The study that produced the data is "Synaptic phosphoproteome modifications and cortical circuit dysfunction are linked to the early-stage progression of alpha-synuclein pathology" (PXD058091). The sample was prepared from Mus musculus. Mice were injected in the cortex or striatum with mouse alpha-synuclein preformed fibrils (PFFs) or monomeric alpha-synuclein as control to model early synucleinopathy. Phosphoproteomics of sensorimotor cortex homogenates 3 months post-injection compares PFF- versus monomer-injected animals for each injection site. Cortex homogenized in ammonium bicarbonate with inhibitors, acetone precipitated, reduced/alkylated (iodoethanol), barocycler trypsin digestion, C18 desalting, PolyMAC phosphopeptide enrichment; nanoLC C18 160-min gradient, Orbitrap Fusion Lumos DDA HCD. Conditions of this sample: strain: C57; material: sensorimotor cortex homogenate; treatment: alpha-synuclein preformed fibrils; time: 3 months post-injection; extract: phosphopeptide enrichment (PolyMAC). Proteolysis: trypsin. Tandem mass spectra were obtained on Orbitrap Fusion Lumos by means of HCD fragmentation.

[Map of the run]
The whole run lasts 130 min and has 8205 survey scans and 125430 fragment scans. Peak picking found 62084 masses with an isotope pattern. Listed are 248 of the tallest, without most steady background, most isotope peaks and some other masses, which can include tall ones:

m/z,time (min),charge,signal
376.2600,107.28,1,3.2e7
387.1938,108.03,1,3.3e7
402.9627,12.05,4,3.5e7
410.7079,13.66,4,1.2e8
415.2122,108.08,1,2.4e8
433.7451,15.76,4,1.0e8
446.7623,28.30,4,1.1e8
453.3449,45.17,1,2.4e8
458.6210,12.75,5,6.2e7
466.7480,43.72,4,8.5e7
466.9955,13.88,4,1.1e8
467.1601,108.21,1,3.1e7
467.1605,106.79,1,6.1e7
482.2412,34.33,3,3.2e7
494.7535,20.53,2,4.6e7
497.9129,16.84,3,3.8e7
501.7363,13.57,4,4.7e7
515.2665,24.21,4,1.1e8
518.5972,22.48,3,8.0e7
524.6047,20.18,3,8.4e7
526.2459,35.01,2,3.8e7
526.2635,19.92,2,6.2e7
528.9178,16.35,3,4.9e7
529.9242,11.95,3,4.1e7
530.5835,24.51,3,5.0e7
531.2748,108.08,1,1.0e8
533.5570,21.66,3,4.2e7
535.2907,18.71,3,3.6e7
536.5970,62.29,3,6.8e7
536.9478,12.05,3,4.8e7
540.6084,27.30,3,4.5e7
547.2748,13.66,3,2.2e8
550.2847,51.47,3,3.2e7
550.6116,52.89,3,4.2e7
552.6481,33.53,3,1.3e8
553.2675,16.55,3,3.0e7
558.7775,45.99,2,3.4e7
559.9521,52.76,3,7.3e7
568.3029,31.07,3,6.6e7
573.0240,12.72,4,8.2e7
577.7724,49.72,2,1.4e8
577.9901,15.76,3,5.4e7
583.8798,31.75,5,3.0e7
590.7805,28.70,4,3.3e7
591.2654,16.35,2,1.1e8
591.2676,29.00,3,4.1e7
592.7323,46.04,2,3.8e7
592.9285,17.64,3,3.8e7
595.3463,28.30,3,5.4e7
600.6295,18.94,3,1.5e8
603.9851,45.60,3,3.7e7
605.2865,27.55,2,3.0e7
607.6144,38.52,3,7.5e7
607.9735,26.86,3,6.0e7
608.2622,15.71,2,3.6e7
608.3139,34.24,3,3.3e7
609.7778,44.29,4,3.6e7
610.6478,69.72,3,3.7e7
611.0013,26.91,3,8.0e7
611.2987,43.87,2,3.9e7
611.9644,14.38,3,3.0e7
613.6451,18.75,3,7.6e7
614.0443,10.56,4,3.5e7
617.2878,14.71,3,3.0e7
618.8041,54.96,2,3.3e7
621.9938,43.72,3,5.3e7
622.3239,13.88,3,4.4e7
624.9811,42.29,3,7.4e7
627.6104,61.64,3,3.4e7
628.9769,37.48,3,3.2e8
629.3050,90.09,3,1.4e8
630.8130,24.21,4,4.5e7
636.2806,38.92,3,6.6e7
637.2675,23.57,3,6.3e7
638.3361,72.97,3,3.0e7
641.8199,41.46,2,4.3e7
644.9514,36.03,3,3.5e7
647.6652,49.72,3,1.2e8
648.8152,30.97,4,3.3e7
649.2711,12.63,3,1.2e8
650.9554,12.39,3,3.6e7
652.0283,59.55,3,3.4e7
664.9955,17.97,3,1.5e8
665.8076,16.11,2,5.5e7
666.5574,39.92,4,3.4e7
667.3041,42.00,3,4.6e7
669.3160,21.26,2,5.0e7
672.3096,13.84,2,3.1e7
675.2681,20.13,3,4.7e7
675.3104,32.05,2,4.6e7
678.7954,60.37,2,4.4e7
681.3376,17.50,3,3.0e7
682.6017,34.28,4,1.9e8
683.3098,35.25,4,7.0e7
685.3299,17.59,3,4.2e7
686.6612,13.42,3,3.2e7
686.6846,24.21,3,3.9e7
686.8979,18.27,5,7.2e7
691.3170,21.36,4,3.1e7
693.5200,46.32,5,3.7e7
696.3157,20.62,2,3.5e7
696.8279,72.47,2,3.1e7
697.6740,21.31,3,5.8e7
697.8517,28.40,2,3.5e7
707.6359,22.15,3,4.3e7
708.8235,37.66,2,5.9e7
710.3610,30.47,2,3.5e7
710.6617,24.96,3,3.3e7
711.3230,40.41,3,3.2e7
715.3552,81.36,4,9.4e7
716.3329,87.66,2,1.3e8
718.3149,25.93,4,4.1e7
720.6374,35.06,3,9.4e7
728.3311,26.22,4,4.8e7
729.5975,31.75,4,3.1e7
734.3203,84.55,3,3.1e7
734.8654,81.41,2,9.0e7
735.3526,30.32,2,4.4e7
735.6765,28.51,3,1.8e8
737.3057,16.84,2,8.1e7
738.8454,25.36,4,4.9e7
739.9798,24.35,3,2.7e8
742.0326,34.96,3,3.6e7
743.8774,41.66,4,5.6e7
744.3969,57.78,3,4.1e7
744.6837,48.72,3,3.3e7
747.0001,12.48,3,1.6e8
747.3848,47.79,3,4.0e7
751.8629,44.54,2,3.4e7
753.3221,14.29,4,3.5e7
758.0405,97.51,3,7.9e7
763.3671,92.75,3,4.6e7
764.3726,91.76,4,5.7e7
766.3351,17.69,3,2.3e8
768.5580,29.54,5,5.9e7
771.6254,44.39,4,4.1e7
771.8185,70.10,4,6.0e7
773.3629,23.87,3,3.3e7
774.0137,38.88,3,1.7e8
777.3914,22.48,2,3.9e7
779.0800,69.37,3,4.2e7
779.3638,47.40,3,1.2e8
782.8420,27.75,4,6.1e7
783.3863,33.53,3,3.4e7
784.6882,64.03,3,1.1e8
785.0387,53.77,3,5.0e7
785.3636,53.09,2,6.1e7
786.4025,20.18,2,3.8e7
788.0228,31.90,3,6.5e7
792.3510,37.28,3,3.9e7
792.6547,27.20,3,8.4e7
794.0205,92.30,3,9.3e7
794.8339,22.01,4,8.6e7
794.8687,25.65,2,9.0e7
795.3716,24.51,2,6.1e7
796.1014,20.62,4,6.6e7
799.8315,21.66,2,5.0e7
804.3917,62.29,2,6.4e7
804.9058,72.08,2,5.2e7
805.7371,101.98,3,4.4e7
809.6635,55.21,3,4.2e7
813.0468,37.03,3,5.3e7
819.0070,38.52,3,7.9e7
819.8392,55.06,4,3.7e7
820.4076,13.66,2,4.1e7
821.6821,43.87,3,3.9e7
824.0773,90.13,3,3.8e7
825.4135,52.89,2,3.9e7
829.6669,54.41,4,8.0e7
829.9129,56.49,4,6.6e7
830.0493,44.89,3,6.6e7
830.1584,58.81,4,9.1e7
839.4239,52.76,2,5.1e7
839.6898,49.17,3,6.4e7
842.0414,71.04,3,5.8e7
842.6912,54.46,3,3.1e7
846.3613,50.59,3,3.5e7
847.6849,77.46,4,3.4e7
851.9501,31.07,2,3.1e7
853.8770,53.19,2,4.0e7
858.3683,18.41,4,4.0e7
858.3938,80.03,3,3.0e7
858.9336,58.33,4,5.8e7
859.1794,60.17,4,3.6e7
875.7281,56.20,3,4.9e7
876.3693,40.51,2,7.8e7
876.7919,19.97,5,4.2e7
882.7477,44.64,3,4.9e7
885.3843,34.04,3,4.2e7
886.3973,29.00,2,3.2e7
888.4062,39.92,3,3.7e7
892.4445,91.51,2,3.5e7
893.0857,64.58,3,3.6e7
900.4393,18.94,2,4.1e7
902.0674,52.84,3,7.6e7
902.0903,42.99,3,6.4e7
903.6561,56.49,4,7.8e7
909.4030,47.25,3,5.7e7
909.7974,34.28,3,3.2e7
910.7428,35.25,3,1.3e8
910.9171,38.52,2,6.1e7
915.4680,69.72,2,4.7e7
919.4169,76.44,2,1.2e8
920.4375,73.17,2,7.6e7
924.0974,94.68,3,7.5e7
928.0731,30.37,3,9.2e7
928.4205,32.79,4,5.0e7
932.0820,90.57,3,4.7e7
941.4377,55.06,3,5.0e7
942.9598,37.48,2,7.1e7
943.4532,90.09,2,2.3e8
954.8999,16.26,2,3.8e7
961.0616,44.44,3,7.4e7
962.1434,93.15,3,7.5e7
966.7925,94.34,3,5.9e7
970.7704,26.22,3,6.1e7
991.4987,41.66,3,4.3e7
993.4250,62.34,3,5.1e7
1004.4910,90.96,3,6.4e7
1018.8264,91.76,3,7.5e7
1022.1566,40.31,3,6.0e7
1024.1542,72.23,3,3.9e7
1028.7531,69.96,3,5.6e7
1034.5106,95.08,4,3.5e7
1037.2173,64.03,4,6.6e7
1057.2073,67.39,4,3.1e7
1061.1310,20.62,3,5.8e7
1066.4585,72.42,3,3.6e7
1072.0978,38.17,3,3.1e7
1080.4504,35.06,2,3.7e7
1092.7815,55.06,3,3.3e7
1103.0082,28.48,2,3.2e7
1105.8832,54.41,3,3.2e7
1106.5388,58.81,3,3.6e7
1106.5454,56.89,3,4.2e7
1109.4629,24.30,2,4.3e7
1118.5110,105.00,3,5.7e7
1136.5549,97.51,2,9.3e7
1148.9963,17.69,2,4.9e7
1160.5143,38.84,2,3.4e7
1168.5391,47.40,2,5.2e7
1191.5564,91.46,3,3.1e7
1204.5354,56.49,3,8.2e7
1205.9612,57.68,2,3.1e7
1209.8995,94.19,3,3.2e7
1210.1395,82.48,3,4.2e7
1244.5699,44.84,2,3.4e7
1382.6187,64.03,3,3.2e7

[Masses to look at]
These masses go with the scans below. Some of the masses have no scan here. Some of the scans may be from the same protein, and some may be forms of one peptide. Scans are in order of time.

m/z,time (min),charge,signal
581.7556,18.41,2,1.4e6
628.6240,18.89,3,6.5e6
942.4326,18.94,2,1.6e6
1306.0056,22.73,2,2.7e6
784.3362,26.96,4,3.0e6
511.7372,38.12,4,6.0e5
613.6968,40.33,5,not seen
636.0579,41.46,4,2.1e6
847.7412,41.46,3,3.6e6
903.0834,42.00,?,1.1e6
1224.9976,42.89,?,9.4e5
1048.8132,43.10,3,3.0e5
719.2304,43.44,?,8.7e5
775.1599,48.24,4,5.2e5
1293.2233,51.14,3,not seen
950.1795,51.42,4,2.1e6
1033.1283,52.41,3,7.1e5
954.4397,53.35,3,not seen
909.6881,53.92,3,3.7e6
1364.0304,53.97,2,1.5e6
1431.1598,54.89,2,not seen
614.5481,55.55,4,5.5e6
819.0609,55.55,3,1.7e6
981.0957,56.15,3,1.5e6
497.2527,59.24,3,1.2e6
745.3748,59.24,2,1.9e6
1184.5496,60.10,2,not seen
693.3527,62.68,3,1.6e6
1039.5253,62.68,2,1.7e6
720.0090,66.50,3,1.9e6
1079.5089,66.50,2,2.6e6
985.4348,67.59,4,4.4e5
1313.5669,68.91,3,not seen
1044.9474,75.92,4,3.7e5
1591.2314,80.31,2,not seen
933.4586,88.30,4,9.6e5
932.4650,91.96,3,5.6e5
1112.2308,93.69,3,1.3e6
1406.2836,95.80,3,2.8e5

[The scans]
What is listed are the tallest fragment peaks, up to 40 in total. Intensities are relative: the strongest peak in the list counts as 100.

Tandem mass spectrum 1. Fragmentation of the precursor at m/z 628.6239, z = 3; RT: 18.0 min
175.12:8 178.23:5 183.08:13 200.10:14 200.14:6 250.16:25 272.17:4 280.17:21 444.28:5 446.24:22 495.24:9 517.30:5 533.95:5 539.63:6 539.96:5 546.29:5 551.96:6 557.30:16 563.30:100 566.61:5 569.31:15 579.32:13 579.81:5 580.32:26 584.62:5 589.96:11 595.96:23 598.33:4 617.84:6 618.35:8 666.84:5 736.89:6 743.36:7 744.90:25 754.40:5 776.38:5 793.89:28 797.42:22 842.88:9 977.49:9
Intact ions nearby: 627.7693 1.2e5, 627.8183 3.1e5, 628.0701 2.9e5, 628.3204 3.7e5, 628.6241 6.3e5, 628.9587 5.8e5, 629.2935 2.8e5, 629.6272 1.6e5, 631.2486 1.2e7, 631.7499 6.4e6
Explained peaks:
175.12: y1
183.08: b2-NH3
200.10: b2
250.16: y4 2+
446.24: y8-H3PO4 2+
495.24: y8 2+
595.96: prec-H3PO4 3+
793.89: y14-H3PO4 2+
797.42: b8-H3PO4
842.88: y14 2+
Leading candidate: AQTTARVS[+79.9663]PPES[+79.9663]PRAR
Est. probability: 0.85
Alternative assignments: none
Protein: Regulating synaptic membrane exocytosis 1 (Rims1, F6VBV0)

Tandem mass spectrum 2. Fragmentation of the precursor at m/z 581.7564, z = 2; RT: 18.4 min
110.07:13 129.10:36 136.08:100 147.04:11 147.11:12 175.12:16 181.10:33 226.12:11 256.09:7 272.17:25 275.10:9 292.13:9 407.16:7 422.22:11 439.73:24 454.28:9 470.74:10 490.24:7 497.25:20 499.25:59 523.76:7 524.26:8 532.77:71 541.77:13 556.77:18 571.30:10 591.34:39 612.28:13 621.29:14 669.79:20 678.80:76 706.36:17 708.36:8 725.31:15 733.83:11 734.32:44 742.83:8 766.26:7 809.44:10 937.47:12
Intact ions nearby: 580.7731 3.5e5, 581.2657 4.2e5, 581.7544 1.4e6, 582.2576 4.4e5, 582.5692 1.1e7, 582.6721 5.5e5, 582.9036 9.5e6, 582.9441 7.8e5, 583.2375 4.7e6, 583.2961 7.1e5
Explained peaks:
129.10: y1-H2O
136.08: imm Y
147.11: y1
256.09: b3-H3PO4
439.73: y7-H3PO4 2+
497.25: y8-H3PO4 2+
532.77: prec-H3PO4 2+
809.44: y6
Leading candidate: ADS[+79.9663]YEKLEK
Est. probability: 0.99
Alternative assignments: none
Protein: Cyclin-dependent kinase 14 (Cdk14, O35495)

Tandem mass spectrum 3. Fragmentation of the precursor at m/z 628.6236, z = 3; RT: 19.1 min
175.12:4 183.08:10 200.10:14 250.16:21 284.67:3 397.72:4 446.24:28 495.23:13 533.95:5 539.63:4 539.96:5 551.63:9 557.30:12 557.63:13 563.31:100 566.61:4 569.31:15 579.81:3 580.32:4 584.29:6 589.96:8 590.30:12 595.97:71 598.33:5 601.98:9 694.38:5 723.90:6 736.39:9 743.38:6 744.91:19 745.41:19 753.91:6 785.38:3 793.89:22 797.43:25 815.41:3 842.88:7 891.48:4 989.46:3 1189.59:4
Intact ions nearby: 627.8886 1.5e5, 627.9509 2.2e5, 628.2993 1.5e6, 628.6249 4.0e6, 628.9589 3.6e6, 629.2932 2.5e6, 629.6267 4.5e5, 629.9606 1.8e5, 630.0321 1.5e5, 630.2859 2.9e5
Same precursor as scan 1. The peaks in common include that scan's b2, y1, y4 2+, y8 2+ and y14 2+.
Explained peaks:
175.12: y1
183.08: b2-NH3
200.10: b2
250.16: y4 2+
284.67: y5-H3PO4 2+
397.72: y7-H3PO4 2+
446.24: y8-H3PO4 2+
495.23: y8 2+
743.38: y13-H3PO4 2+
793.89: y14-H3PO4 2+
797.43: b8-H3PO4
842.88: y14 2+
891.48: y8-H3PO4
989.46: y8
Leading candidate: AQTTARVS[+79.9663]PPES[+79.9663]PRAR
Est. probability: 0.85
Alternative assignments: none
Protein: Regulating synaptic membrane exocytosis 1 (Rims1, F6VBV0)

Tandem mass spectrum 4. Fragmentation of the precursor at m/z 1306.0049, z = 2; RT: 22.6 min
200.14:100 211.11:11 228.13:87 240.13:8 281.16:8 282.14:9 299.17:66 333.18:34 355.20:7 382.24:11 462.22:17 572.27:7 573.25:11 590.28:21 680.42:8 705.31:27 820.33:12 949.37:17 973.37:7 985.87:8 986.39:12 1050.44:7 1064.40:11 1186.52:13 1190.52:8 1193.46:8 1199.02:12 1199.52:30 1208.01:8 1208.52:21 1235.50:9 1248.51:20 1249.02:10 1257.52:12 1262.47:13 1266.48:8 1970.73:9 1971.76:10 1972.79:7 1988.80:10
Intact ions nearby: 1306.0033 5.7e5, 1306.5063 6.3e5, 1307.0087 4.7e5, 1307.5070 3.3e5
Explained peaks:
200.14: a2
211.11: b2-NH3
228.13: b2
281.16: b3-H2O
282.14: b3-NH3
299.17: b3
333.18: y3
355.20: PGVT internal
382.24: KPGV internal
462.22: y4
572.27: y5-H2O
573.25: y5-NH3
590.28: y5
705.31: y6
820.33: y7
949.37: y8
1064.40: y9
1262.47: y11-H3PO4
Leading candidate: NLAKPGVTS[+79.9663]TSDS[+79.9663]EDEDDQEGEK
Est. probability: 0.30
Alternative assignments: NLAKPGVTSTS[+79.9663]DS[+79.9663]EDEDDQEGEK - 0.25; NLAKPGVT[+79.9663]STSDS[+79.9663]EDEDDQEGEK - 0.15; NLAKPGVTST[+79.9663]SDS[+79.9663]EDEDDQEGEK - 0.15
Too few site-determining ions to place the modification firmly.
Protein: PC4 and SFRS1-interacting protein (Psip1, Q99JF8)

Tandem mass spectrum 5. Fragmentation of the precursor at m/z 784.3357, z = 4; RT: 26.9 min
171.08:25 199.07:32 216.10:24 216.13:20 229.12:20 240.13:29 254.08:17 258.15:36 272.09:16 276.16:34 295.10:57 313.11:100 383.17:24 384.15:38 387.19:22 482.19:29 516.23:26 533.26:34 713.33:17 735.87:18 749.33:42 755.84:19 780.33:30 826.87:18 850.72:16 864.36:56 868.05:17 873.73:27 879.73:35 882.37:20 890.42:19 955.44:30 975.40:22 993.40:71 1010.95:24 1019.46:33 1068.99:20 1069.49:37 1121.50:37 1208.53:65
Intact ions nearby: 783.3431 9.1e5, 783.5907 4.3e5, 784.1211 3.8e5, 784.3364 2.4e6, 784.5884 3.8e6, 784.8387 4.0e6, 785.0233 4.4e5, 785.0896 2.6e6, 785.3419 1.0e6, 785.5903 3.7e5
Explained peaks:
199.07: b2-NH3
216.10: b2
216.13: SK internal
229.12: VE internal
258.15: y2-H2O
276.16: y2
313.11: b3-NH3
383.17: b4-H2O
384.15: b4-NH3
387.19: y3-H2O
516.23: y4-NH3
533.26: y4
749.33: y6
864.36: y7
890.42: y15 2+
975.40: y8-H2O
993.40: y8
1010.95: y17-NH3 2+
1019.46: y17 2+
1068.99: y18 2+
1069.49: y18 2+ iso1
1121.50: y9
1208.53: y10
Leading candidate: QSNASS[+79.9663]DVEVEEKETNVSKEDTDQEEK
Est. probability: 0.60
Alternative assignments: QSNAS[+79.9663]SDVEVEEKETNVSKEDTDQEEK - 0.30
Too few site-determining ions to place the modification firmly.
Protein: PC4 and SFRS1-interacting protein (Psip1, Q99JF8)

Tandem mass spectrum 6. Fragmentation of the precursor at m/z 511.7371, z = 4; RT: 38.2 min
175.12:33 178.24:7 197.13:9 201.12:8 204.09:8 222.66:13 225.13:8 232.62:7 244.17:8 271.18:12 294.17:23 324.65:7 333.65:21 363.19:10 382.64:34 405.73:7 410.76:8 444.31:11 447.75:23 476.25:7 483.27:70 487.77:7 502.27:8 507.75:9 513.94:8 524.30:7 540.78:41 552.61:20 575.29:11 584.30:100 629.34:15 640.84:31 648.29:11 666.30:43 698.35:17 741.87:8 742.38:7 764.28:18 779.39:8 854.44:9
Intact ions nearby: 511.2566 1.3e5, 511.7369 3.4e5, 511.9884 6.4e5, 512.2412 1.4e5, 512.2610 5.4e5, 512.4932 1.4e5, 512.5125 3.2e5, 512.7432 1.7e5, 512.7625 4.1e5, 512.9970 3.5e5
Explained peaks:
175.12: y1
201.12: LS internal
222.66: y3 2+
232.62: b4-H3PO4 2+
294.17: b2
333.65: b6-H3PO4 2+
363.19: b3-H3PO4
382.64: b6 2+
444.31: y3
447.75: y7 2+
483.27: y8 2+
540.78: y9 2+
575.29: y10-H2O 2+
584.30: y10 2+
629.34: y5-NH3
640.84: y11 2+
666.30: b6-H3PO4
698.35: y12 2+
741.87: y13 2+
764.28: b6
779.39: b7-H3PO4
Leading candidate: RHS[+79.9663]TSDLSDATFSDIRR
Est. probability: 0.75
Alternative assignments: RHST[+79.9663]SDLSDATFSDIRR - 0.20
Too few site-determining ions to place the modification firmly.
Protein: Rho GTPase-activating protein 23 (Arhgap23, Q69ZH9)

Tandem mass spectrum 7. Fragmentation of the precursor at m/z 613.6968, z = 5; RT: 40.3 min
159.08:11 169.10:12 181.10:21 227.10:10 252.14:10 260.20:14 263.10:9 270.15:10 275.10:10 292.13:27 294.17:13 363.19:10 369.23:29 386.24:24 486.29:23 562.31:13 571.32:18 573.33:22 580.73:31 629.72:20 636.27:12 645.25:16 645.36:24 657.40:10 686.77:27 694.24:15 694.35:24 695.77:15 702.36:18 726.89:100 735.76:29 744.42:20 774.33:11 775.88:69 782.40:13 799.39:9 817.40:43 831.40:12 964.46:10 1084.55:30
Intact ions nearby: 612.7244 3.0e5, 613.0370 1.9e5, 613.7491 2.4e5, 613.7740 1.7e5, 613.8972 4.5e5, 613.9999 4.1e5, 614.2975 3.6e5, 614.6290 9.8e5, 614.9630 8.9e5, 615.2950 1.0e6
Explained peaks:
159.08: b2
386.24: y4
562.31: y12-H2O 2+
571.32: y12 2+
657.40: y7
744.42: y8
Leading candidate: SATPATDGRAT[+79.9663]PATEESTVPATQSSALPAAK
Est. probability: 0.25
Alternative assignments: SAT[+79.9663]PATDGRATPATEESTVPATQSSALPAAK - 0.25
Too few site-determining ions to place the modification firmly.
Protein: CaM kinase-like vesicle-associated protein (Camkv, Q3UHL1), if the peptide is right

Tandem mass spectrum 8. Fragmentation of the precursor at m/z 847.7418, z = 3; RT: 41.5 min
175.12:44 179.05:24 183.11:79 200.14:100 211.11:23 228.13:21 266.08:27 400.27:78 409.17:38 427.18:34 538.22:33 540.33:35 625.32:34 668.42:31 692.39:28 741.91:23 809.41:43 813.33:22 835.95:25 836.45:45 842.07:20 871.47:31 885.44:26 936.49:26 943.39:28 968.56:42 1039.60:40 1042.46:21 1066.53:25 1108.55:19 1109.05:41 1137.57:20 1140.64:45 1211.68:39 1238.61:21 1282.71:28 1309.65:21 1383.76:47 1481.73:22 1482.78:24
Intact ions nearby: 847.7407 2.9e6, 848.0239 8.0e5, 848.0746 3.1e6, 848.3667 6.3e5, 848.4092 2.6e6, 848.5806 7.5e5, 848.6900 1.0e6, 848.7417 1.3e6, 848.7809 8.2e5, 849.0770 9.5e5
Explained peaks:
175.12: y1
200.14: a2
211.11: b2-NH3
228.13: b2
400.27: y3
427.18: b4-NH3
540.33: y5-H3PO4
668.42: y6-H3PO4
692.39: y14-H3PO4 2+
741.91: y15-H3PO4 2+
813.33: b8-NH3
835.95: y17-H3PO4 2+
836.45: y17-H3PO4 2+ iso1
842.07: prec-NH3 3+
871.47: y18-H3PO4 2+
943.39: b9-H2O
968.56: y9-H3PO4
1039.60: y10-H3PO4
1042.46: b10-H2O
1066.53: y9
1108.55: y22-H3PO4 2+
1109.05: y22-H3PO4 2+ iso1
1137.57: y10
1140.64: y11-H3PO4
1211.68: y12-H3PO4
1238.61: y11
1282.71: y13-H3PO4
1309.65: y12
1383.76: y14-H3PO4
1481.73: y14
Leading candidate: QVDTEEAGMVTAATASNVKAS[+79.9663]PKR
Est. probability: 0.99
Alternative assignments: none
Protein: PC4 and SFRS1-interacting protein (Psip1, Q99JF8)

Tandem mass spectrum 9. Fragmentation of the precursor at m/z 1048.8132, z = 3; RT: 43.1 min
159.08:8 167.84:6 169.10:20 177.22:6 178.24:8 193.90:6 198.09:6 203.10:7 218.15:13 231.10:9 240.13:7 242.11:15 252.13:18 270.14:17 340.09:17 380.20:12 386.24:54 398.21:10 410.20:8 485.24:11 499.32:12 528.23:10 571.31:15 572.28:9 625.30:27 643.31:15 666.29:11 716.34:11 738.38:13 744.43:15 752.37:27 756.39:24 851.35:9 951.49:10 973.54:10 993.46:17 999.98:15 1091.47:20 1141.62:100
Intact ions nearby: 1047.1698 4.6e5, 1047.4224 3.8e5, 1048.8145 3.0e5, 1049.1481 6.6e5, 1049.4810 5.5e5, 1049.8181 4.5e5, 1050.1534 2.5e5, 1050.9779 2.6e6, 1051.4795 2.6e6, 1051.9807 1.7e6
Explained peaks:
159.08: b2
169.10: PA internal
218.15: y2
231.10: TE internal
240.13: PAA internal
242.11: b3-H3PO4
252.13: PAT-H2O internal
270.14: PAT internal
340.09: b3
386.24: y4
398.21: PATQ internal
410.20: b5-H3PO4
485.24: PATQS internal
499.32: y5
571.31: y12 2+
744.43: y8
973.54: y10
1091.47: b11-H3PO4
1141.62: y12
Leading candidate: SAT[+79.9663]PATDGRAT[+79.9663]PATEESTVPATQSSALPAAK
Est. probability: 0.50
Alternative assignments: SAT[+79.9663]PAT[+79.9663]DGRATPATEESTVPATQSSALPAAK - 0.10; SAT[+79.9663]PATDGRATPATEES[+79.9663]TVPATQSSALPAAK - 0.10; S[+79.9663]ATPATDGRAT[+79.9663]PATEESTVPATQSSALPAAK - 0.05
Too few site-determining ions to place the modification firmly.
Protein: CaM kinase-like vesicle-associated protein (Camkv, Q3UHL1), if the peptide is right

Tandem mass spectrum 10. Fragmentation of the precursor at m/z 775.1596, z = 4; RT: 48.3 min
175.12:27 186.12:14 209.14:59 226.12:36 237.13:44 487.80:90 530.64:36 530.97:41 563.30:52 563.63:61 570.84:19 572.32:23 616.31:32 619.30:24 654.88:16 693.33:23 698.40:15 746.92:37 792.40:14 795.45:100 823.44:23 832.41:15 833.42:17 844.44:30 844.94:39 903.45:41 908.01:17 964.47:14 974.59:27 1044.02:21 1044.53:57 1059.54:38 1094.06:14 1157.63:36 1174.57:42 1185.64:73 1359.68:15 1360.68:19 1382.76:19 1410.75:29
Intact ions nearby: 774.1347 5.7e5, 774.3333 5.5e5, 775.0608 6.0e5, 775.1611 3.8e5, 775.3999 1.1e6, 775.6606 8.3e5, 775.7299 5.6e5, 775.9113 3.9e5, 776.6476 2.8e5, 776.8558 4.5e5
Explained peaks:
175.12: y1
226.12: b3-H2O
487.80: y9 2+
563.30: y16 3+
563.63: y16 3+ iso1
570.84: y11-H3PO4 2+
572.32: b6
654.88: y13-H3PO4 2+
698.40: y14-H3PO4 2+
746.92: y15-H3PO4 2+
795.45: y16-H3PO4 2+
823.44: b9
844.44: y16 2+
844.94: y16 2+ iso1
908.01: y18-H3PO4 2+
974.59: y9
1185.64: b13
1382.76: a15
1410.75: b15
Leading candidate: AATATRPPGPPPAPQPPSPAPS[+79.9663]PPPRPALAR
Est. probability: 0.90
Alternative assignments: none
Protein: Proline-rich AKT1 substrate 1 (Akt1s1, Q9D1F4)
Probable co-eluting peptide: HVGDLGNVTAGKDGVANVSIEDR/3 at m/z 775.06, with b2 237.13, y5 619.30, b7 693.33, b8 792.40, y7 832.41, y8 903.45, y10 1059.54, y11 1174.57, y13 1359.68

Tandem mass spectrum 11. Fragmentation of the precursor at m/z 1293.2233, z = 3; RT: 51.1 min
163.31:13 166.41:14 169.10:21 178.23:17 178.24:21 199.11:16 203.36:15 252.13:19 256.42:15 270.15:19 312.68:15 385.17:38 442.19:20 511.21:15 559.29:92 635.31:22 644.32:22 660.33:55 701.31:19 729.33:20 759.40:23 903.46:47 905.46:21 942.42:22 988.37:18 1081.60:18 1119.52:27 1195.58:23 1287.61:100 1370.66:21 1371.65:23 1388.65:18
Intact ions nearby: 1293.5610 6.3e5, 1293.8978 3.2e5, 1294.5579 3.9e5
Explained peaks: none
Leading candidate: no peptide assigned

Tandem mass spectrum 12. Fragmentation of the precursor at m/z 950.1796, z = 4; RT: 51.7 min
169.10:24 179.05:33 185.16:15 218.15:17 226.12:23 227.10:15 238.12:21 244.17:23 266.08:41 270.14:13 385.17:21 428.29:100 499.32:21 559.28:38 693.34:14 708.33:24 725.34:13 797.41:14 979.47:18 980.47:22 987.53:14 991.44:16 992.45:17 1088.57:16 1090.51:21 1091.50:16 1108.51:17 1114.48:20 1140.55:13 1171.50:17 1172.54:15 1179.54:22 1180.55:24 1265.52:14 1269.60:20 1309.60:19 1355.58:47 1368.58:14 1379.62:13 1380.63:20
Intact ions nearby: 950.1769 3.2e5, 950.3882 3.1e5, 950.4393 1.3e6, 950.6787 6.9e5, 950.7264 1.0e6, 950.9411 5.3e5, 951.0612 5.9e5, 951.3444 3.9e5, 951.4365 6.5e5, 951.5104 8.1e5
Explained peaks:
559.28: y5
1172.54: y12-H3PO4
1269.60: y13-H3PO4
Leading candidate: SATPATDGSATPATDGSVTPATDGSITPATDGSVT[+79.9663]PATDR
Est. probability: 0.30
Alternative assignments: SATPATDGSATPATDGSVTPATDGSITPATDGS[+79.9663]VTPATDR - 0.15
Too few site-determining ions to place the modification firmly.
Protein: CaM kinase-like vesicle-associated protein (Camkv, Q3UHL1), if the peptide is right

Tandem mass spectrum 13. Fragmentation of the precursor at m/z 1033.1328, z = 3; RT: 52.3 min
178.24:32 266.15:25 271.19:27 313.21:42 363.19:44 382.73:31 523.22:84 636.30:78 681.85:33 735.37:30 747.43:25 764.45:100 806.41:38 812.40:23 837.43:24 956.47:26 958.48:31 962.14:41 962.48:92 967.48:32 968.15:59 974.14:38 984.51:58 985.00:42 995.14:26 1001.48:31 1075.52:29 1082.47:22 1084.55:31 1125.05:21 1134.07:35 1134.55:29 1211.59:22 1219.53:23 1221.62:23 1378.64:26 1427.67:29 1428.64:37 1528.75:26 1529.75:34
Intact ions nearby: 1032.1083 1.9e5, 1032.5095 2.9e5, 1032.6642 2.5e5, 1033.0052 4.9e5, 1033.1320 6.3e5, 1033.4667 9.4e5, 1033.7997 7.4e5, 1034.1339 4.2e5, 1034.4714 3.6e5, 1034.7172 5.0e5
Explained peaks:
313.21: b2
363.19: y3
382.73: b7-H3PO4 2+
523.22: y4
636.30: y5
735.37: y6
764.45: b7-H3PO4
806.41: y7
1211.59: y10
1427.67: y12
Leading candidate: RRPVSVS[+79.9663]PSSS[+79.9663]QEISENQYAVIC[+57.0215]SEK
Est. probability: 0.25
Alternative assignments: RRPVSVS[+79.9663]PSS[+79.9663]SQEISENQYAVIC[+57.0215]SEK - 0.20; RRPVSVS[+79.9663]PSSSQEIS[+79.9663]ENQYAVIC[+57.0215]SEK - 0.15; RRPVSVS[+79.9663]PS[+79.9663]SSQEISENQYAVIC[+57.0215]SEK - 0.15
Too few site-determining ions to place the modification firmly.
Protein: Syntaxin-binding protein 5 (Stxbp5, Q8K400), if the peptide is right

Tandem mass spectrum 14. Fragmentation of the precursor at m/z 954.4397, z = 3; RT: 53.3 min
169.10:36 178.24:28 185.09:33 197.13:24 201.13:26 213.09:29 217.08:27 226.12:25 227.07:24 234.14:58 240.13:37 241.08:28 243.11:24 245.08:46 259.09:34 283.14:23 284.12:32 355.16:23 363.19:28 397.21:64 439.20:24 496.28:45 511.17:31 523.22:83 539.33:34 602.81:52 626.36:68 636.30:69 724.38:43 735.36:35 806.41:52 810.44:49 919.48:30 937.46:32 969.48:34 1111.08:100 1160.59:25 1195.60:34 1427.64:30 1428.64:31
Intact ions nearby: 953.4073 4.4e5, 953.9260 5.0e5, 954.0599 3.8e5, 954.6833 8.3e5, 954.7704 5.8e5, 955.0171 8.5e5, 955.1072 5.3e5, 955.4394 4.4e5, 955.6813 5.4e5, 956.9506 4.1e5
Explained peaks:
363.19: y3
397.21: b8-NH3 2+
523.22: y4
539.33: b5
626.36: b6
636.30: y5
735.36: y6
806.41: y7
810.44: b8
969.48: y8
1427.64: y12
1428.64: y12 iso1
Leading candidate: RPVSVSPSSS[+79.9663]QEISENQYAVIC[+57.0215]SEK
Est. probability: 0.50
Alternative assignments: RPVSVSPSS[+79.9663]SQEISENQYAVIC[+57.0215]SEK - 0.35
Too few site-determining ions to place the modification firmly.
Protein: Syntaxin-binding protein 5 (Stxbp5, Q8K400), if the peptide is right

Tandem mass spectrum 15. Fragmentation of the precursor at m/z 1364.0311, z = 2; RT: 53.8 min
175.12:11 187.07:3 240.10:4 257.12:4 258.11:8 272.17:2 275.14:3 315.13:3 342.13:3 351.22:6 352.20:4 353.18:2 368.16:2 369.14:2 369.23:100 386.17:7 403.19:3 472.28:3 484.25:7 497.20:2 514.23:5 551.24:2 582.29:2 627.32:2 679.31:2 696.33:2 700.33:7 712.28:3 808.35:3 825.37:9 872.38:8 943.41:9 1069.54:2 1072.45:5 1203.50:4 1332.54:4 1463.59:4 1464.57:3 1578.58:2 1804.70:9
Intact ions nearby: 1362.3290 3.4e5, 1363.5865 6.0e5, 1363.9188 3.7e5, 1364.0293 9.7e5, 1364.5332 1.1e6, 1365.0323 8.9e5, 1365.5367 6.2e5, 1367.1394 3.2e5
Explained peaks:
175.12: y1
187.07: GE internal
240.10: b3-H2O
257.12: QQ internal
258.11: b3
272.17: y2
315.13: GEQ internal
342.13: PED internal
351.22: y3-H2O
352.20: y3-NH3
368.16: b4-H2O
369.14: b4-NH3
369.23: y3
386.17: b4
484.25: y4
497.20: b5-NH3
514.23: b5
696.33: b7-H3PO4
700.33: y6
825.37: b8-H3PO4
872.38: y8
943.41: y9
1072.45: y10
1203.50: y11
1332.54: y12
1463.59: y13
1804.70: y16
Leading candidate: AGEQQLS[+79.9663]EPEDMEMEAGDTDDPPR
Est. probability: 0.99
Alternative assignments: none
Protein: Ubiquitin carboxyl-terminal hydrolase 7 (Usp7, Q6A4J8)

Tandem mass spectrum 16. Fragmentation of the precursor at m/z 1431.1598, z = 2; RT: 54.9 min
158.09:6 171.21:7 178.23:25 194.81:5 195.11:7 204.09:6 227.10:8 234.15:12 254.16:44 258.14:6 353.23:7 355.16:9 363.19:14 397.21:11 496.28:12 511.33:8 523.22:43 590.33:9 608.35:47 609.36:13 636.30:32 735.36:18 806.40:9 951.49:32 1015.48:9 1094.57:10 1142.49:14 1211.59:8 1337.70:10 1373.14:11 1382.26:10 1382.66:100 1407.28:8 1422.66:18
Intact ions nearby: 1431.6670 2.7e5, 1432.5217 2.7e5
Explained peaks:
254.16: b2
258.14: y2-H2O
353.23: b3
363.19: y3
523.22: y4
608.35: b6-H3PO4
636.30: y5
735.36: y6
806.40: y7
1094.57: b11-H3PO4
1211.59: y10
1422.66: prec-NH3 2+
Leading candidate: RPVSVS[+79.9663]PSSSQEISENQYAVIC[+57.0215]SEK
Est. probability: 0.70
Alternative assignments: RPVS[+79.9663]VSPSSSQEISENQYAVIC[+57.0215]SEK - 0.10
Too few site-determining ions to place the modification firmly.
Protein: Syntaxin-binding protein 5 (Stxbp5, Q8K400), if the peptide is right

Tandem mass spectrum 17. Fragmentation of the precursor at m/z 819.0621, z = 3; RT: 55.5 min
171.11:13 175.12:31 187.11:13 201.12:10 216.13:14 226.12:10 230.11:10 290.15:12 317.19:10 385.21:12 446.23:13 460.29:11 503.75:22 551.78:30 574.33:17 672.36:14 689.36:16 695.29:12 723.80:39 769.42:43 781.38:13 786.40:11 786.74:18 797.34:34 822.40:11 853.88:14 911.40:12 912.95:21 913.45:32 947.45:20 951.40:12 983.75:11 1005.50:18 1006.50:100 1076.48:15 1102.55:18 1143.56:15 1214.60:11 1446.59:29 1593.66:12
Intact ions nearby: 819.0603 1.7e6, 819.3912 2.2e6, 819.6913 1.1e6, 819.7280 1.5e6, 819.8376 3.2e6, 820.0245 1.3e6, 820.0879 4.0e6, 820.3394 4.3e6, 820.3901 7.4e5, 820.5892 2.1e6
Explained peaks:
171.11: b2
175.12: y1
290.15: y2
503.75: y8 2+
781.38: y6
786.40: prec-H3PO4 3+
786.74: prec-H3PO4 3+ iso1
911.40: b8-NH3
912.95: y16-H3PO4 2+
913.45: y16-H3PO4 2+ iso1
1006.50: y8
1143.56: y9
1214.60: y10
Leading candidate: AVFSKS[+79.9663]LDIAEAHPQFSKEDR
Est. probability: 0.85
Alternative assignments: none
Protein: BR serine/threonine kinase 2 (Brsk2, G3UWV4)

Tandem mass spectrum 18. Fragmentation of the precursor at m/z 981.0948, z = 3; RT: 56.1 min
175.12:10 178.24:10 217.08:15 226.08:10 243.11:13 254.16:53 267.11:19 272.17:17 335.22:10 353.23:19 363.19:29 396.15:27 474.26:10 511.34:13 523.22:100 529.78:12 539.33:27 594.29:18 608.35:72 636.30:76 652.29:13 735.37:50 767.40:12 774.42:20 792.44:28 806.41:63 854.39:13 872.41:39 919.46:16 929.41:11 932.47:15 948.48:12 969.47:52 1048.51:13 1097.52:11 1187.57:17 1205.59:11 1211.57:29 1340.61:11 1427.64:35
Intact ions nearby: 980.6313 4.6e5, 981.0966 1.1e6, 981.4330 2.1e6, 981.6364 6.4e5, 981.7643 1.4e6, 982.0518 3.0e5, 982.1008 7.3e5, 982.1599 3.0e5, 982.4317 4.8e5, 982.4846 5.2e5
Explained peaks:
217.08: SE internal
243.11: NQ internal
254.16: b2
335.22: b3-H2O
353.23: b3
363.19: y3
511.34: a5
523.22: y4
539.33: b5
608.35: b6-H3PO4
636.30: y5
652.29: b12-H3PO4 2+
735.37: y6
792.44: b8-H3PO4
806.41: y7
872.41: b8-H2O
969.47: y8
1097.52: y9
1211.57: y10
1340.61: y11
1427.64: y12
Leading candidate: RPVSVS[+79.9663]PSSS[+79.9663]QEISENQYAVIC[+57.0215]SEK
Est. probability: 0.45
Alternative assignments: RPVSVS[+79.9663]PSS[+79.9663]SQEISENQYAVIC[+57.0215]SEK - 0.35; RPVSVS[+79.9663]PS[+79.9663]SSQEISENQYAVIC[+57.0215]SEK - 0.10
Too few site-determining ions to place the modification firmly.
Protein: Syntaxin-binding protein 5 (Stxbp5, Q8K400)

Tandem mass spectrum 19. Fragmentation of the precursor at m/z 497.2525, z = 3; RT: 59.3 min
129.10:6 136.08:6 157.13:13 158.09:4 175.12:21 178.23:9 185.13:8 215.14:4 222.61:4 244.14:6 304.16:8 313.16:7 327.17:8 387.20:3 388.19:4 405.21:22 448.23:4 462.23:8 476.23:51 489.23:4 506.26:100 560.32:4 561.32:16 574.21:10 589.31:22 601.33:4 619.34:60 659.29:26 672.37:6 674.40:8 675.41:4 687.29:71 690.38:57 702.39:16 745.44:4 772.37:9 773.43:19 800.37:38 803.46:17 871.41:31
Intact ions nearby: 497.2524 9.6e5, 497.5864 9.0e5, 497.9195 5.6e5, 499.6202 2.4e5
Explained peaks:
136.08: imm Y
157.13: LA-CO internal
158.09: y1-NH3
175.12: y1
185.13: LA internal
215.14: IT internal
244.14: b2
304.16: y2
313.16: b3-H3PO4
387.20: y3-H2O
388.19: y3-NH3
405.21: y3
476.23: b4-H3PO4
489.23: y4-NH3
506.26: y4
574.21: b4
589.31: b5-H3PO4
601.33: y5-H2O
619.34: y5
659.29: a5
672.37: y6-H2O
687.29: b5
690.38: y6
702.39: b6-H3PO4
772.37: a6
773.43: b7-H3PO4
800.37: b6
803.46: y7
871.41: b7
Leading candidate: RSS[+79.9663]YLLAITTER
Est. probability: 0.85
Alternative assignments: RS[+79.9663]SYLLAITTER - 0.10
Too few site-determining ions to place the modification firmly.
Protein: Rho GTPase-activating protein 23 (Arhgap23, Q69ZH9)

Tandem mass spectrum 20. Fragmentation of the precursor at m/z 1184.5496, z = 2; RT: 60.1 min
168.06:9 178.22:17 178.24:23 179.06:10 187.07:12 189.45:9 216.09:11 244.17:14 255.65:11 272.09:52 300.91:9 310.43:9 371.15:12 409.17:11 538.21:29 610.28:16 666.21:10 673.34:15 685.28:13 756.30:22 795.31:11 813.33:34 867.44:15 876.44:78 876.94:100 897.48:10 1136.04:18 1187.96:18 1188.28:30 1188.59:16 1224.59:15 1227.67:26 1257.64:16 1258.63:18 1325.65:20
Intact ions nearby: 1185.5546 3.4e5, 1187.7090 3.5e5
Explained peaks:
244.17: y2
409.17: b4-H2O
538.21: b5-H2O
685.28: b6
756.30: b7
795.31: b8-H2O
813.33: b8
1224.59: y12
1227.67: y13-H3PO4
1325.65: y13
Leading candidate: [-17.0265]-QVDTEEAGMVTAATASNVKAS[+79.9663]PK
Est. probability: 0.75
Alternative assignments: [-17.0265]-QVDTEEAGMVTAATAS[+79.9663]NVKASPK - 0.10
Too few site-determining ions to place the modification firmly.
Protein: PC4 and SFRS1-interacting protein (Psip1, Q99JF8)

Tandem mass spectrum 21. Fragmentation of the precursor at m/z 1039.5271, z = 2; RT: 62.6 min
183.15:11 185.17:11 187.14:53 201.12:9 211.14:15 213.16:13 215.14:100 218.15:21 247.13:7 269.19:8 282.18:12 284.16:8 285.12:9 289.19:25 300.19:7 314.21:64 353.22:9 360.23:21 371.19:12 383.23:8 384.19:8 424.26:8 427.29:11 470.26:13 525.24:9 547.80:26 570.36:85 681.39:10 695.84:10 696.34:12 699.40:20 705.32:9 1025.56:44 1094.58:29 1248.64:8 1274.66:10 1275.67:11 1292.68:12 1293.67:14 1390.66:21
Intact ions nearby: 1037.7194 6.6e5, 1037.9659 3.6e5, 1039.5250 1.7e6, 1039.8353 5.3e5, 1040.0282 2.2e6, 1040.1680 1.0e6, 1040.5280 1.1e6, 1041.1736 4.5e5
Explained peaks:
183.15: PL-CO internal
185.17: LV-CO internal
187.14: a2
201.12: y2-NH3
211.14: PL internal
213.16: LV internal
215.14: b2
218.15: y2
282.18: PLA internal
289.19: y3
300.19: VLS internal
314.21: b3
353.22: PLAA internal
360.23: y4
424.26: PLAAA internal
427.29: b4
547.80: y11-H3PO4 2+
570.36: y6
681.39: y7-H2O
695.84: y13 2+
696.34: y13 2+ iso1
699.40: y7
1025.56: y10
1094.58: y11-H3PO4
1292.68: y13-H3PO4
1293.67: y13-H3PO4 iso1
1390.66: y13
Leading candidate: TLVLSSSPTS[+79.9663]PTQEPLAAAK
Est. probability: 0.98
Alternative assignments: none
Protein: Rab-3A-interacting protein (Rab3ip, Q68EF0)

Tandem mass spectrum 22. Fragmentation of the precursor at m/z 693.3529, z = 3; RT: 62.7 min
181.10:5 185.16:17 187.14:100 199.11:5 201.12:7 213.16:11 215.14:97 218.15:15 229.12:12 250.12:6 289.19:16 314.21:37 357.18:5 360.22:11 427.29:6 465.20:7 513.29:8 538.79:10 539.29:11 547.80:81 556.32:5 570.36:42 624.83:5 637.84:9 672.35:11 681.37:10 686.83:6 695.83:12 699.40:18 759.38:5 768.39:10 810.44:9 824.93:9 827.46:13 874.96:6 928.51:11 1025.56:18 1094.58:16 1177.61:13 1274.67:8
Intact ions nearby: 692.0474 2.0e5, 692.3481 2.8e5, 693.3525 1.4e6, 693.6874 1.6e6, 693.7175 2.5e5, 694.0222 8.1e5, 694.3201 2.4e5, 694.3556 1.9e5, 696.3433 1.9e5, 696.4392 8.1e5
The same neutral mass as scan 21, in a different charge state and at about the same time. The peaks in common include scan 21's b4, y2, y3, y4, y6, y7, y10 and y13 2+.
Explained peaks:
181.10: PT-H2O internal
185.16: LV-CO internal
187.14: a2
199.11: PT internal
201.12: y2-NH3
213.16: LV internal
215.14: b2
218.15: y2
289.19: y3
314.21: b3
360.22: y4
427.29: b4
513.29: y10 2+
547.80: y11-H3PO4 2+
570.36: y6
686.83: y13-H2O 2+
695.83: y13 2+
699.40: y7
810.44: y8-NH3
827.46: y8
928.51: y9
1025.56: y10
1094.58: y11-H3PO4
Leading candidate: TLVLSSSPTS[+79.9663]PTQEPLAAAK
Est. probability: 0.95
Alternative assignments: none
Protein: Rab-3A-interacting protein (Rab3ip, Q68EF0)

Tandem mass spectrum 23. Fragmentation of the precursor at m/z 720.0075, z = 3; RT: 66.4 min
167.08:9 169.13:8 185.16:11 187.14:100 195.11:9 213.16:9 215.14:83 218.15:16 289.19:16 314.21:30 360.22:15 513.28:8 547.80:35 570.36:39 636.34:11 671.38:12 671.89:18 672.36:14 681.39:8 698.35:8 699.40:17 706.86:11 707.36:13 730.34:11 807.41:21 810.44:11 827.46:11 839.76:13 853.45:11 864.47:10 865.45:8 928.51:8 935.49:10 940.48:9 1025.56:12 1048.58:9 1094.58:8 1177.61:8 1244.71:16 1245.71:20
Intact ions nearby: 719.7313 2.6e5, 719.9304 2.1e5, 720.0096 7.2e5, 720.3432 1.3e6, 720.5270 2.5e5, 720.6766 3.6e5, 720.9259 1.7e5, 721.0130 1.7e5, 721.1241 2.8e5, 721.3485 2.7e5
Relative to scan 21, the neutral mass is about 79.96 Da heavier. Shared peaks include scan 21's b2, b3, y2, y3, y4, y6, y7 and y10.
Explained peaks:
185.16: LV-CO internal
187.14: a2
213.16: LV internal
215.14: b2
218.15: y2
289.19: y3
314.21: b3
360.22: y4
513.28: y10 2+
547.80: y11-H3PO4 2+
570.36: y6
681.39: y7-H2O
699.40: y7
730.34: y14-H3PO4 2+
810.44: y8-NH3
827.46: y8
928.51: y9
1025.56: y10
1094.58: y11-H3PO4
Leading candidate: TLVLSSS[+79.9663]PTS[+79.9663]PTQEPLAAAK
Est. probability: 0.90
Alternative assignments: none
Protein: Rab-3A-interacting protein (Rab3ip, Q68EF0)

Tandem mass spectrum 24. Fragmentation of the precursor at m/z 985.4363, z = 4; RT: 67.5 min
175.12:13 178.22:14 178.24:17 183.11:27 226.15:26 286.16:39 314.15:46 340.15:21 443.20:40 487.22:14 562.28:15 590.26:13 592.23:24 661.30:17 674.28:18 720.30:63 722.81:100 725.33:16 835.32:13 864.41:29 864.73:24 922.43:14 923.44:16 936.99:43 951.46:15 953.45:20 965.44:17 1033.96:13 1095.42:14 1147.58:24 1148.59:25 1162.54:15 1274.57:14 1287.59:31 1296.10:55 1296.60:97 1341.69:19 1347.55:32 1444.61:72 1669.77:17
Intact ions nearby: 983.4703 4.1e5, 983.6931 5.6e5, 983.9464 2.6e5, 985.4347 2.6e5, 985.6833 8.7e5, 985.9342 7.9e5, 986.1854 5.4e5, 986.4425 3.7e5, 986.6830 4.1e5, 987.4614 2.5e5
Explained peaks:
175.12: y1
226.15: PK internal
314.15: b3-H3PO4
443.20: b4-H3PO4
590.26: b5-H3PO4
592.23: y4
661.30: b6-H3PO4
674.28: y11 2+
720.30: y5
722.81: y12 2+
835.32: y6
864.41: y24 3+
864.73: b25 3+
1287.59: b25-H2O 2+
1296.10: y24 2+
1296.60: b25 2+
1347.55: y11
1444.61: y12
1669.77: y14
Leading candidate: MS[+79.9663]LEFATGDSTQPNGGLSHTGTPKPPGVQMDQPC[+57.0215]C[+57.0215]R
Est. probability: 0.85
Alternative assignments: none
Protein: Endophilin-A1 (Sh3gl2, Q62420)

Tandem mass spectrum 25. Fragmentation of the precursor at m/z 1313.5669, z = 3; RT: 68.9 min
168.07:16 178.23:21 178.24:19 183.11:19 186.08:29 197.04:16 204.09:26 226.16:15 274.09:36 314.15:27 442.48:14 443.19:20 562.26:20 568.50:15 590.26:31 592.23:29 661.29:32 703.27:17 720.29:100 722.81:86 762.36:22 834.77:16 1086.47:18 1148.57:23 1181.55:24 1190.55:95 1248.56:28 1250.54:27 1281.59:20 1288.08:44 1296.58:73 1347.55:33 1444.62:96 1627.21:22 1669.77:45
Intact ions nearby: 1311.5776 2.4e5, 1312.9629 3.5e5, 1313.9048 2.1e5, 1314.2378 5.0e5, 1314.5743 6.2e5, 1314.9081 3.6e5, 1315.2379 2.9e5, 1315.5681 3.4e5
Same neutral mass as scan 24, at another charge. Recurring here: that scan's b25 2+, y4, y5, y11, y12, y12 2+ and y14.
Explained peaks:
226.16: PK internal
314.15: b3-H3PO4
443.19: b4-H3PO4
590.26: b5-H3PO4
592.23: y4
661.29: b6-H3PO4
703.27: y5-NH3
720.29: y5
722.81: y12 2+
762.36: b7-H3PO4
1181.55: y22-H2O 2+
1190.55: y22 2+
1250.54: b12-H3PO4
1288.08: b25-NH3 2+
1296.58: b25 2+
1347.55: y11
1444.62: y12
1669.77: y14
Leading candidate: MS[+79.9663]LEFATGDSTQPNGGLSHTGTPKPPGVQMDQPC[+57.0215]C[+57.0215]R
Est. probability: 0.60
Alternative assignments: MSLEFATGDSTQPNGGLSHTGT[+79.9663]PKPPGVQMDQPC[+57.0215]C[+57.0215]R - 0.10; MSLEFATGDSTQPNGGLS[+79.9663]HTGTPKPPGVQMDQPC[+57.0215]C[+57.0215]R - 0.05
Too few site-determining ions to place the modification firmly.
Protein: Endophilin-A1 (Sh3gl2, Q62420), if the peptide is right

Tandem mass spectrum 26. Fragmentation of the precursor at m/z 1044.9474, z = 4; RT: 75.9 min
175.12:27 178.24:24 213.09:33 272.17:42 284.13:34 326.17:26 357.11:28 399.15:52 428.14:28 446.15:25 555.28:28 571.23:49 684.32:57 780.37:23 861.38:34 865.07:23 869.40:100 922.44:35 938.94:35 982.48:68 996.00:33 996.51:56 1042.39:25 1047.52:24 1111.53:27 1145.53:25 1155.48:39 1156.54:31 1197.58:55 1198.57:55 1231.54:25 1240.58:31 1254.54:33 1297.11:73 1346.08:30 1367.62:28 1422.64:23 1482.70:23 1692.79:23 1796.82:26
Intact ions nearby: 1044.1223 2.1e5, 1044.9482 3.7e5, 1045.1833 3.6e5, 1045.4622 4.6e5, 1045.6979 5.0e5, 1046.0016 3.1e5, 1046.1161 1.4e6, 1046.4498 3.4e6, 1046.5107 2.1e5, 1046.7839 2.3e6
Explained peaks:
175.12: y1
555.28: y4
684.32: y5
780.37: b14-H3PO4 2+
869.40: y7
982.48: y8
1197.58: y10
Leading candidate: S[+79.9663]ASQDRLEDVTTHHPWPC[+57.0215]STS[+79.9663]QDALSQLGQEGWHR
Est. probability: 0.10
Alternative assignments: S[+79.9663]ASQDRLEDVTTHHPWPC[+57.0215]S[+79.9663]TSQDALSQLGQEGWHR - 0.10; SAS[+79.9663]QDRLEDVTTHHPWPC[+57.0215]STS[+79.9663]QDALSQLGQEGWHR - 0.05; SAS[+79.9663]QDRLEDVTTHHPWPC[+57.0215]S[+79.9663]TSQDALSQLGQEGWHR - 0.05
Too few site-determining ions to place the modification firmly.
Protein: Rho GTPase-activating protein 23 (Arhgap23, Q69ZH9), if the peptide is right

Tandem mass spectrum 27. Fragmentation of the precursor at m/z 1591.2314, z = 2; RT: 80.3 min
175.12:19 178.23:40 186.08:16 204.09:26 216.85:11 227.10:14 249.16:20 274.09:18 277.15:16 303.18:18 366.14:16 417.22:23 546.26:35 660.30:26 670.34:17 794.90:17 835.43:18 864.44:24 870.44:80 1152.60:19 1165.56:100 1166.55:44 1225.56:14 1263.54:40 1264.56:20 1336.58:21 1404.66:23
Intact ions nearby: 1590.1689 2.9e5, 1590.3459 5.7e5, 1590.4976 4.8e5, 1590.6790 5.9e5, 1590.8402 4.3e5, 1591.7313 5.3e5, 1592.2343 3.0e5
Explained peaks:
175.12: y1
227.10: PE internal
249.16: a2
277.15: b2
303.18: y2
417.22: y3
546.26: y4
660.30: y5
835.43: b8
870.44: y7
1165.56: y10-H3PO4
1263.54: y10
Leading candidate: YIFSPGGLSESPGQLEQQPES[+79.9663]PLNENQR
Est. probability: 0.90
Alternative assignments: none
Protein: Tyrosine-protein kinase receptor TYRO3 (Tyro3, P55144)

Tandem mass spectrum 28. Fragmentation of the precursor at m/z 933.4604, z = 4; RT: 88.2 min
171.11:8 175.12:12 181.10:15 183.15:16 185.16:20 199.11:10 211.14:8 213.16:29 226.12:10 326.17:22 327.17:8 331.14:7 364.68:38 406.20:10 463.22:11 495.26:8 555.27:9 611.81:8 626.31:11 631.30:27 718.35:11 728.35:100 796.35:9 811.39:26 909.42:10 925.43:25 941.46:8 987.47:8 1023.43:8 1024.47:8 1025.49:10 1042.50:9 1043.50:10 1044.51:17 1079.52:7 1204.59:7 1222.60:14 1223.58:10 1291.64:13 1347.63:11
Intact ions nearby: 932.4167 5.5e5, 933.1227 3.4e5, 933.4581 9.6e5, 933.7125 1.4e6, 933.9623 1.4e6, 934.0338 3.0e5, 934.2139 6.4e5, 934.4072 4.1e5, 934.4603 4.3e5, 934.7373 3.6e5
Explained peaks:
171.11: TP-CO internal
175.12: y1
181.10: TP-H2O internal
183.15: LP-CO internal
185.16: a2
199.11: TP internal
211.14: LP internal
213.16: b2
226.12: PQ internal
326.17: PLD internal
327.17: TPQ internal
364.68: y6 2+
406.20: y7-H3PO4 2+
463.22: y8-H3PO4 2+
611.81: y11-H3PO4 2+
626.31: PLDTQA internal
631.30: y5
728.35: y6
811.39: y7-H3PO4
925.43: y8-H3PO4
1222.60: y11-H3PO4
Leading candidate: VLLPLDTQALSDTPQTPHDSPALPTVNT[+79.9663]PPC[+57.0215]QAR
Est. probability: 0.60
Alternative assignments: none
Protein: Rho guanine nucleotide exchange factor 25 (Arhgef25, Q9CWR0), if the peptide is right

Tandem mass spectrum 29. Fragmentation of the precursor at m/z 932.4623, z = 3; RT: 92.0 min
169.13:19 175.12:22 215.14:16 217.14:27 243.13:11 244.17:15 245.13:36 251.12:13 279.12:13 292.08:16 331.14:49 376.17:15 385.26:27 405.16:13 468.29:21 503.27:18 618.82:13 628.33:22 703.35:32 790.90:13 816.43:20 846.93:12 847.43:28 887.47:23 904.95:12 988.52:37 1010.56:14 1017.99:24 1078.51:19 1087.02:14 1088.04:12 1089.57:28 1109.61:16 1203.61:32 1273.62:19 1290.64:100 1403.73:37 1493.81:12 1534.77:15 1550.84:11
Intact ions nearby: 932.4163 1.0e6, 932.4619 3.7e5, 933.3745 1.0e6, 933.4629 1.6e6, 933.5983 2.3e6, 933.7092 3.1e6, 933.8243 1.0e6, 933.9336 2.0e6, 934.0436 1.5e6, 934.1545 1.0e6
Explained peaks:
175.12: y1
217.14: a2
245.13: b2
376.17: b3
385.26: y3
468.29: y4-H3PO4
1010.56: y9-H3PO4
1493.81: y14-H3PO4
1550.84: y15-H3PO4
Leading candidate: IMMFIGGPATQGPGMVVGDELKT[+79.9663]PIR
Est. probability: 0.90
Alternative assignments: none
Protein: Protein transport protein Sec23A (Sec23a, Q01405)

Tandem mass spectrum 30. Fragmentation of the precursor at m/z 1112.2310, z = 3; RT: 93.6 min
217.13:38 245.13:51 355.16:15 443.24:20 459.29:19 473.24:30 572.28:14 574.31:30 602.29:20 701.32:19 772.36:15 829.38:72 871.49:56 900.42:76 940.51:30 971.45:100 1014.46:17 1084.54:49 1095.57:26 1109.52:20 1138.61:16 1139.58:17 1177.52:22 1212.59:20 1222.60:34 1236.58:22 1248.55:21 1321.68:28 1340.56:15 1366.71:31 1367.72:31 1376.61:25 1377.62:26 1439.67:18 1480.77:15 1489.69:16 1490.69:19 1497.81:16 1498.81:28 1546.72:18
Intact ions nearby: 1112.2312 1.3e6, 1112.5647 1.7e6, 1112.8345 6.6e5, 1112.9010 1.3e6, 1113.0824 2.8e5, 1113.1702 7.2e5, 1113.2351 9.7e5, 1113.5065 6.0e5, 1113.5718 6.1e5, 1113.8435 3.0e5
Explained peaks:
459.29: y4
473.24: PFID internal
574.31: y5
602.29: PFIDE internal
871.49: y8
940.51: y9-H3PO4
1095.57: b11-H2O
1138.61: y11-H3PO4
1212.59: y22 2+
1236.58: y11
1366.71: b14-H2O
1367.72: b14-NH3
1480.77: b15-NH3
1497.81: b15
1498.81: b15 iso1
Leading candidate: KVAPLATTEDSLASIPFIDEPTS[+79.9663]PSIDLQAK
Est. probability: 0.60
Alternative assignments: none
Protein: Rho GTPase-activating protein 23 (Arhgap23, Q69ZH9), if the peptide is right

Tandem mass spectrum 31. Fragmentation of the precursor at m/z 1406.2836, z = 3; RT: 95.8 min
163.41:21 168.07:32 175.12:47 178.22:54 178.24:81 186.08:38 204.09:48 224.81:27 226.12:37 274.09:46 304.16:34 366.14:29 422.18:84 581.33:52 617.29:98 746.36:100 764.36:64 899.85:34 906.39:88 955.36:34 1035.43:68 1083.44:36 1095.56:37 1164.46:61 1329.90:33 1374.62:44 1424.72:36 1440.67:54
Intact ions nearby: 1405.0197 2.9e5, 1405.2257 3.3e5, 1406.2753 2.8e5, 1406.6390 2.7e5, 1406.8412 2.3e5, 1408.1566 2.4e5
Explained peaks:
175.12: y1
422.18: y3
581.33: PLLEQ internal
746.36: y6
899.85: y14 2+
906.39: y7
1035.43: y8
1164.46: y9
1374.62: y11
Leading candidate: LIPLLEQPVTEDDSEEEFFDAPC[+57.0215]S[+79.9663]PLEEC[+57.0215]PQVSC[+57.0215]R picked at isotope +1
Est. probability: 0.55
Alternative assignments: none
Protein: Intermembrane lipid transfer protein VPS13A (Vps13a, Q5H8C4), if the peptide is right

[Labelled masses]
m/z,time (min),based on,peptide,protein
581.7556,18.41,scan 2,ADS[+79.9663]YEKLEK,Cdk14
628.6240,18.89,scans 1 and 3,AQTTARVS[+79.9663]PPES[+79.9663]PRAR,Rims1
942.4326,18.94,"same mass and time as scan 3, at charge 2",AQTTARVS[+79.9663]PPES[+79.9663]PRAR,Rims1
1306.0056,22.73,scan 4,NLAKPGVTS[+79.9663]TSDS[+79.9663]EDEDDQEGEK (site uncertain),Psip1
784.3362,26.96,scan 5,QSNASS[+79.9663]DVEVEEKETNVSKEDTDQEEK (site uncertain),Psip1
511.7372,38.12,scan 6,RHS[+79.9663]TSDLSDATFSDIRR (site uncertain),Arhgap23
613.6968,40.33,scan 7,SATPATDGRAT[+79.9663]PATEESTVPATQSSALPAAK (only a guess),"Camkv, if the peptide is right"
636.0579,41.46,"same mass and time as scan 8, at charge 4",QVDTEEAGMVTAATASNVKAS[+79.9663]PKR,Psip1
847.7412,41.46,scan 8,QVDTEEAGMVTAATASNVKAS[+79.9663]PKR,Psip1
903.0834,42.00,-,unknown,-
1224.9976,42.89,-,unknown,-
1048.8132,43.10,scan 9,SAT[+79.9663]PATDGRAT[+79.9663]PATEESTVPATQSSALPAAK (only a guess),"Camkv, if the peptide is right"
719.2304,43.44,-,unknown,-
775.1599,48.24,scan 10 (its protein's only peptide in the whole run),AATATRPPGPPPAPQPPSPAPS[+79.9663]PPPRPALAR,Akt1s1 (rests on one peptide)
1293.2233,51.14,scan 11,unknown,-
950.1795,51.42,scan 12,SATPATDGSATPATDGSVTPATDGSITPATDGSVT[+79.9663]PATDR (only a guess),"Camkv, if the peptide is right"
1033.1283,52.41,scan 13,RRPVSVS[+79.9663]PSSS[+79.9663]QEISENQYAVIC[+57.0215]SEK (only a guess),"Stxbp5, if the peptide is right"
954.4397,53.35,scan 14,RPVSVSPSSS[+79.9663]QEISENQYAVIC[+57.0215]SEK (only a guess),"Stxbp5, if the peptide is right"
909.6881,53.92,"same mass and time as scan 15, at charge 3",AGEQQLS[+79.9663]EPEDMEMEAGDTDDPPR,Usp7
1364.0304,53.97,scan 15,AGEQQLS[+79.9663]EPEDMEMEAGDTDDPPR,Usp7
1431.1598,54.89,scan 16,RPVSVS[+79.9663]PSSSQEISENQYAVIC[+57.0215]SEK (uncertain),"Stxbp5, if the peptide is right"
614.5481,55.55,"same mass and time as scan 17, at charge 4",AVFSKS[+79.9663]LDIAEAHPQFSKEDR,Brsk2
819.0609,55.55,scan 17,AVFSKS[+79.9663]LDIAEAHPQFSKEDR,Brsk2
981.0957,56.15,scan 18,RPVSVS[+79.9663]PSSS[+79.9663]QEISENQYAVIC[+57.0215]SEK (site uncertain),Stxbp5
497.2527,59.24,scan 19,RSS[+79.9663]YLLAITTER (site uncertain),Arhgap23
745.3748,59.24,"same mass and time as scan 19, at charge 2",RSS[+79.9663]YLLAITTER (site uncertain),Arhgap23
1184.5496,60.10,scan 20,[-17.0265]-QVDTEEAGMVTAATASNVKAS[+79.9663]PK (site uncertain),Psip1
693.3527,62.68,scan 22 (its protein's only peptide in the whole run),TLVLSSSPTS[+79.9663]PTQEPLAAAK,Rab3ip (rests on one peptide)
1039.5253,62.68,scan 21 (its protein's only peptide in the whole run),TLVLSSSPTS[+79.9663]PTQEPLAAAK,Rab3ip (rests on one peptide)
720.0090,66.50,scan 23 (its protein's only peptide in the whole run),TLVLSSS[+79.9663]PTS[+79.9663]PTQEPLAAAK,Rab3ip (rests on one peptide)
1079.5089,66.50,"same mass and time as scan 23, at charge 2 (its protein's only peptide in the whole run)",TLVLSSS[+79.9663]PTS[+79.9663]PTQEPLAAAK,Rab3ip (rests on one peptide)
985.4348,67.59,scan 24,MS[+79.9663]LEFATGDSTQPNGGLSHTGTPKPPGVQMDQPC[+57.0215]C[+57.0215]R,Sh3gl2
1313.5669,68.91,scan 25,MS[+79.9663]LEFATGDSTQPNGGLSHTGTPKPPGVQMDQPC[+57.0215]C[+57.0215]R (uncertain),"Sh3gl2, if the peptide is right"
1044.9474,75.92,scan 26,S[+79.9663]ASQDRLEDVTTHHPWPC[+57.0215]STS[+79.9663]QDALSQLGQEGWHR (only a guess),"Arhgap23, if the peptide is right"
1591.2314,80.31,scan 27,YIFSPGGLSESPGQLEQQPES[+79.9663]PLNENQR,Tyro3
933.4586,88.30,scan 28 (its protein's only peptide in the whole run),VLLPLDTQALSDTPQTPHDSPALPTVNT[+79.9663]PPC[+57.0215]QAR (uncertain),"Arhgef25, if the peptide is right (rests on one peptide)"
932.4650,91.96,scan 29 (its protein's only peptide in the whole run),IMMFIGGPATQGPGMVVGDELKT[+79.9663]PIR,Sec23a (rests on one peptide)
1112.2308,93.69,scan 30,KVAPLATTEDSLASIPFIDEPTS[+79.9663]PSIDLQAK (uncertain),"Arhgap23, if the peptide is right"
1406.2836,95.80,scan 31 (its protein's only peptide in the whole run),LIPLLEQPVTEDDSEEEFFDAPC[+57.0215]S[+79.9663]PLEEC[+57.0215]PQVSC[+57.0215]R picked at isotope +1 (uncertain),"Vps13a, if the peptide is right (rests on one peptide)"

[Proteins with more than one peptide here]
- Scans 4, 5, 8 and 20: 4 peptides of PC4 and SFRS1-interacting protein (Psip1, Q99JF8). These scans cover residues 101-127, 156-179 and 262-284 of its 528 residues.
- Scans 6 and 19: 2 peptides of Rho GTPase-activating protein 23 (Arhgap23, Q69ZH9). These scans cover residues 605-616 and 671-687 of its 1483 residues. Scans 26 and 30 may belong here too.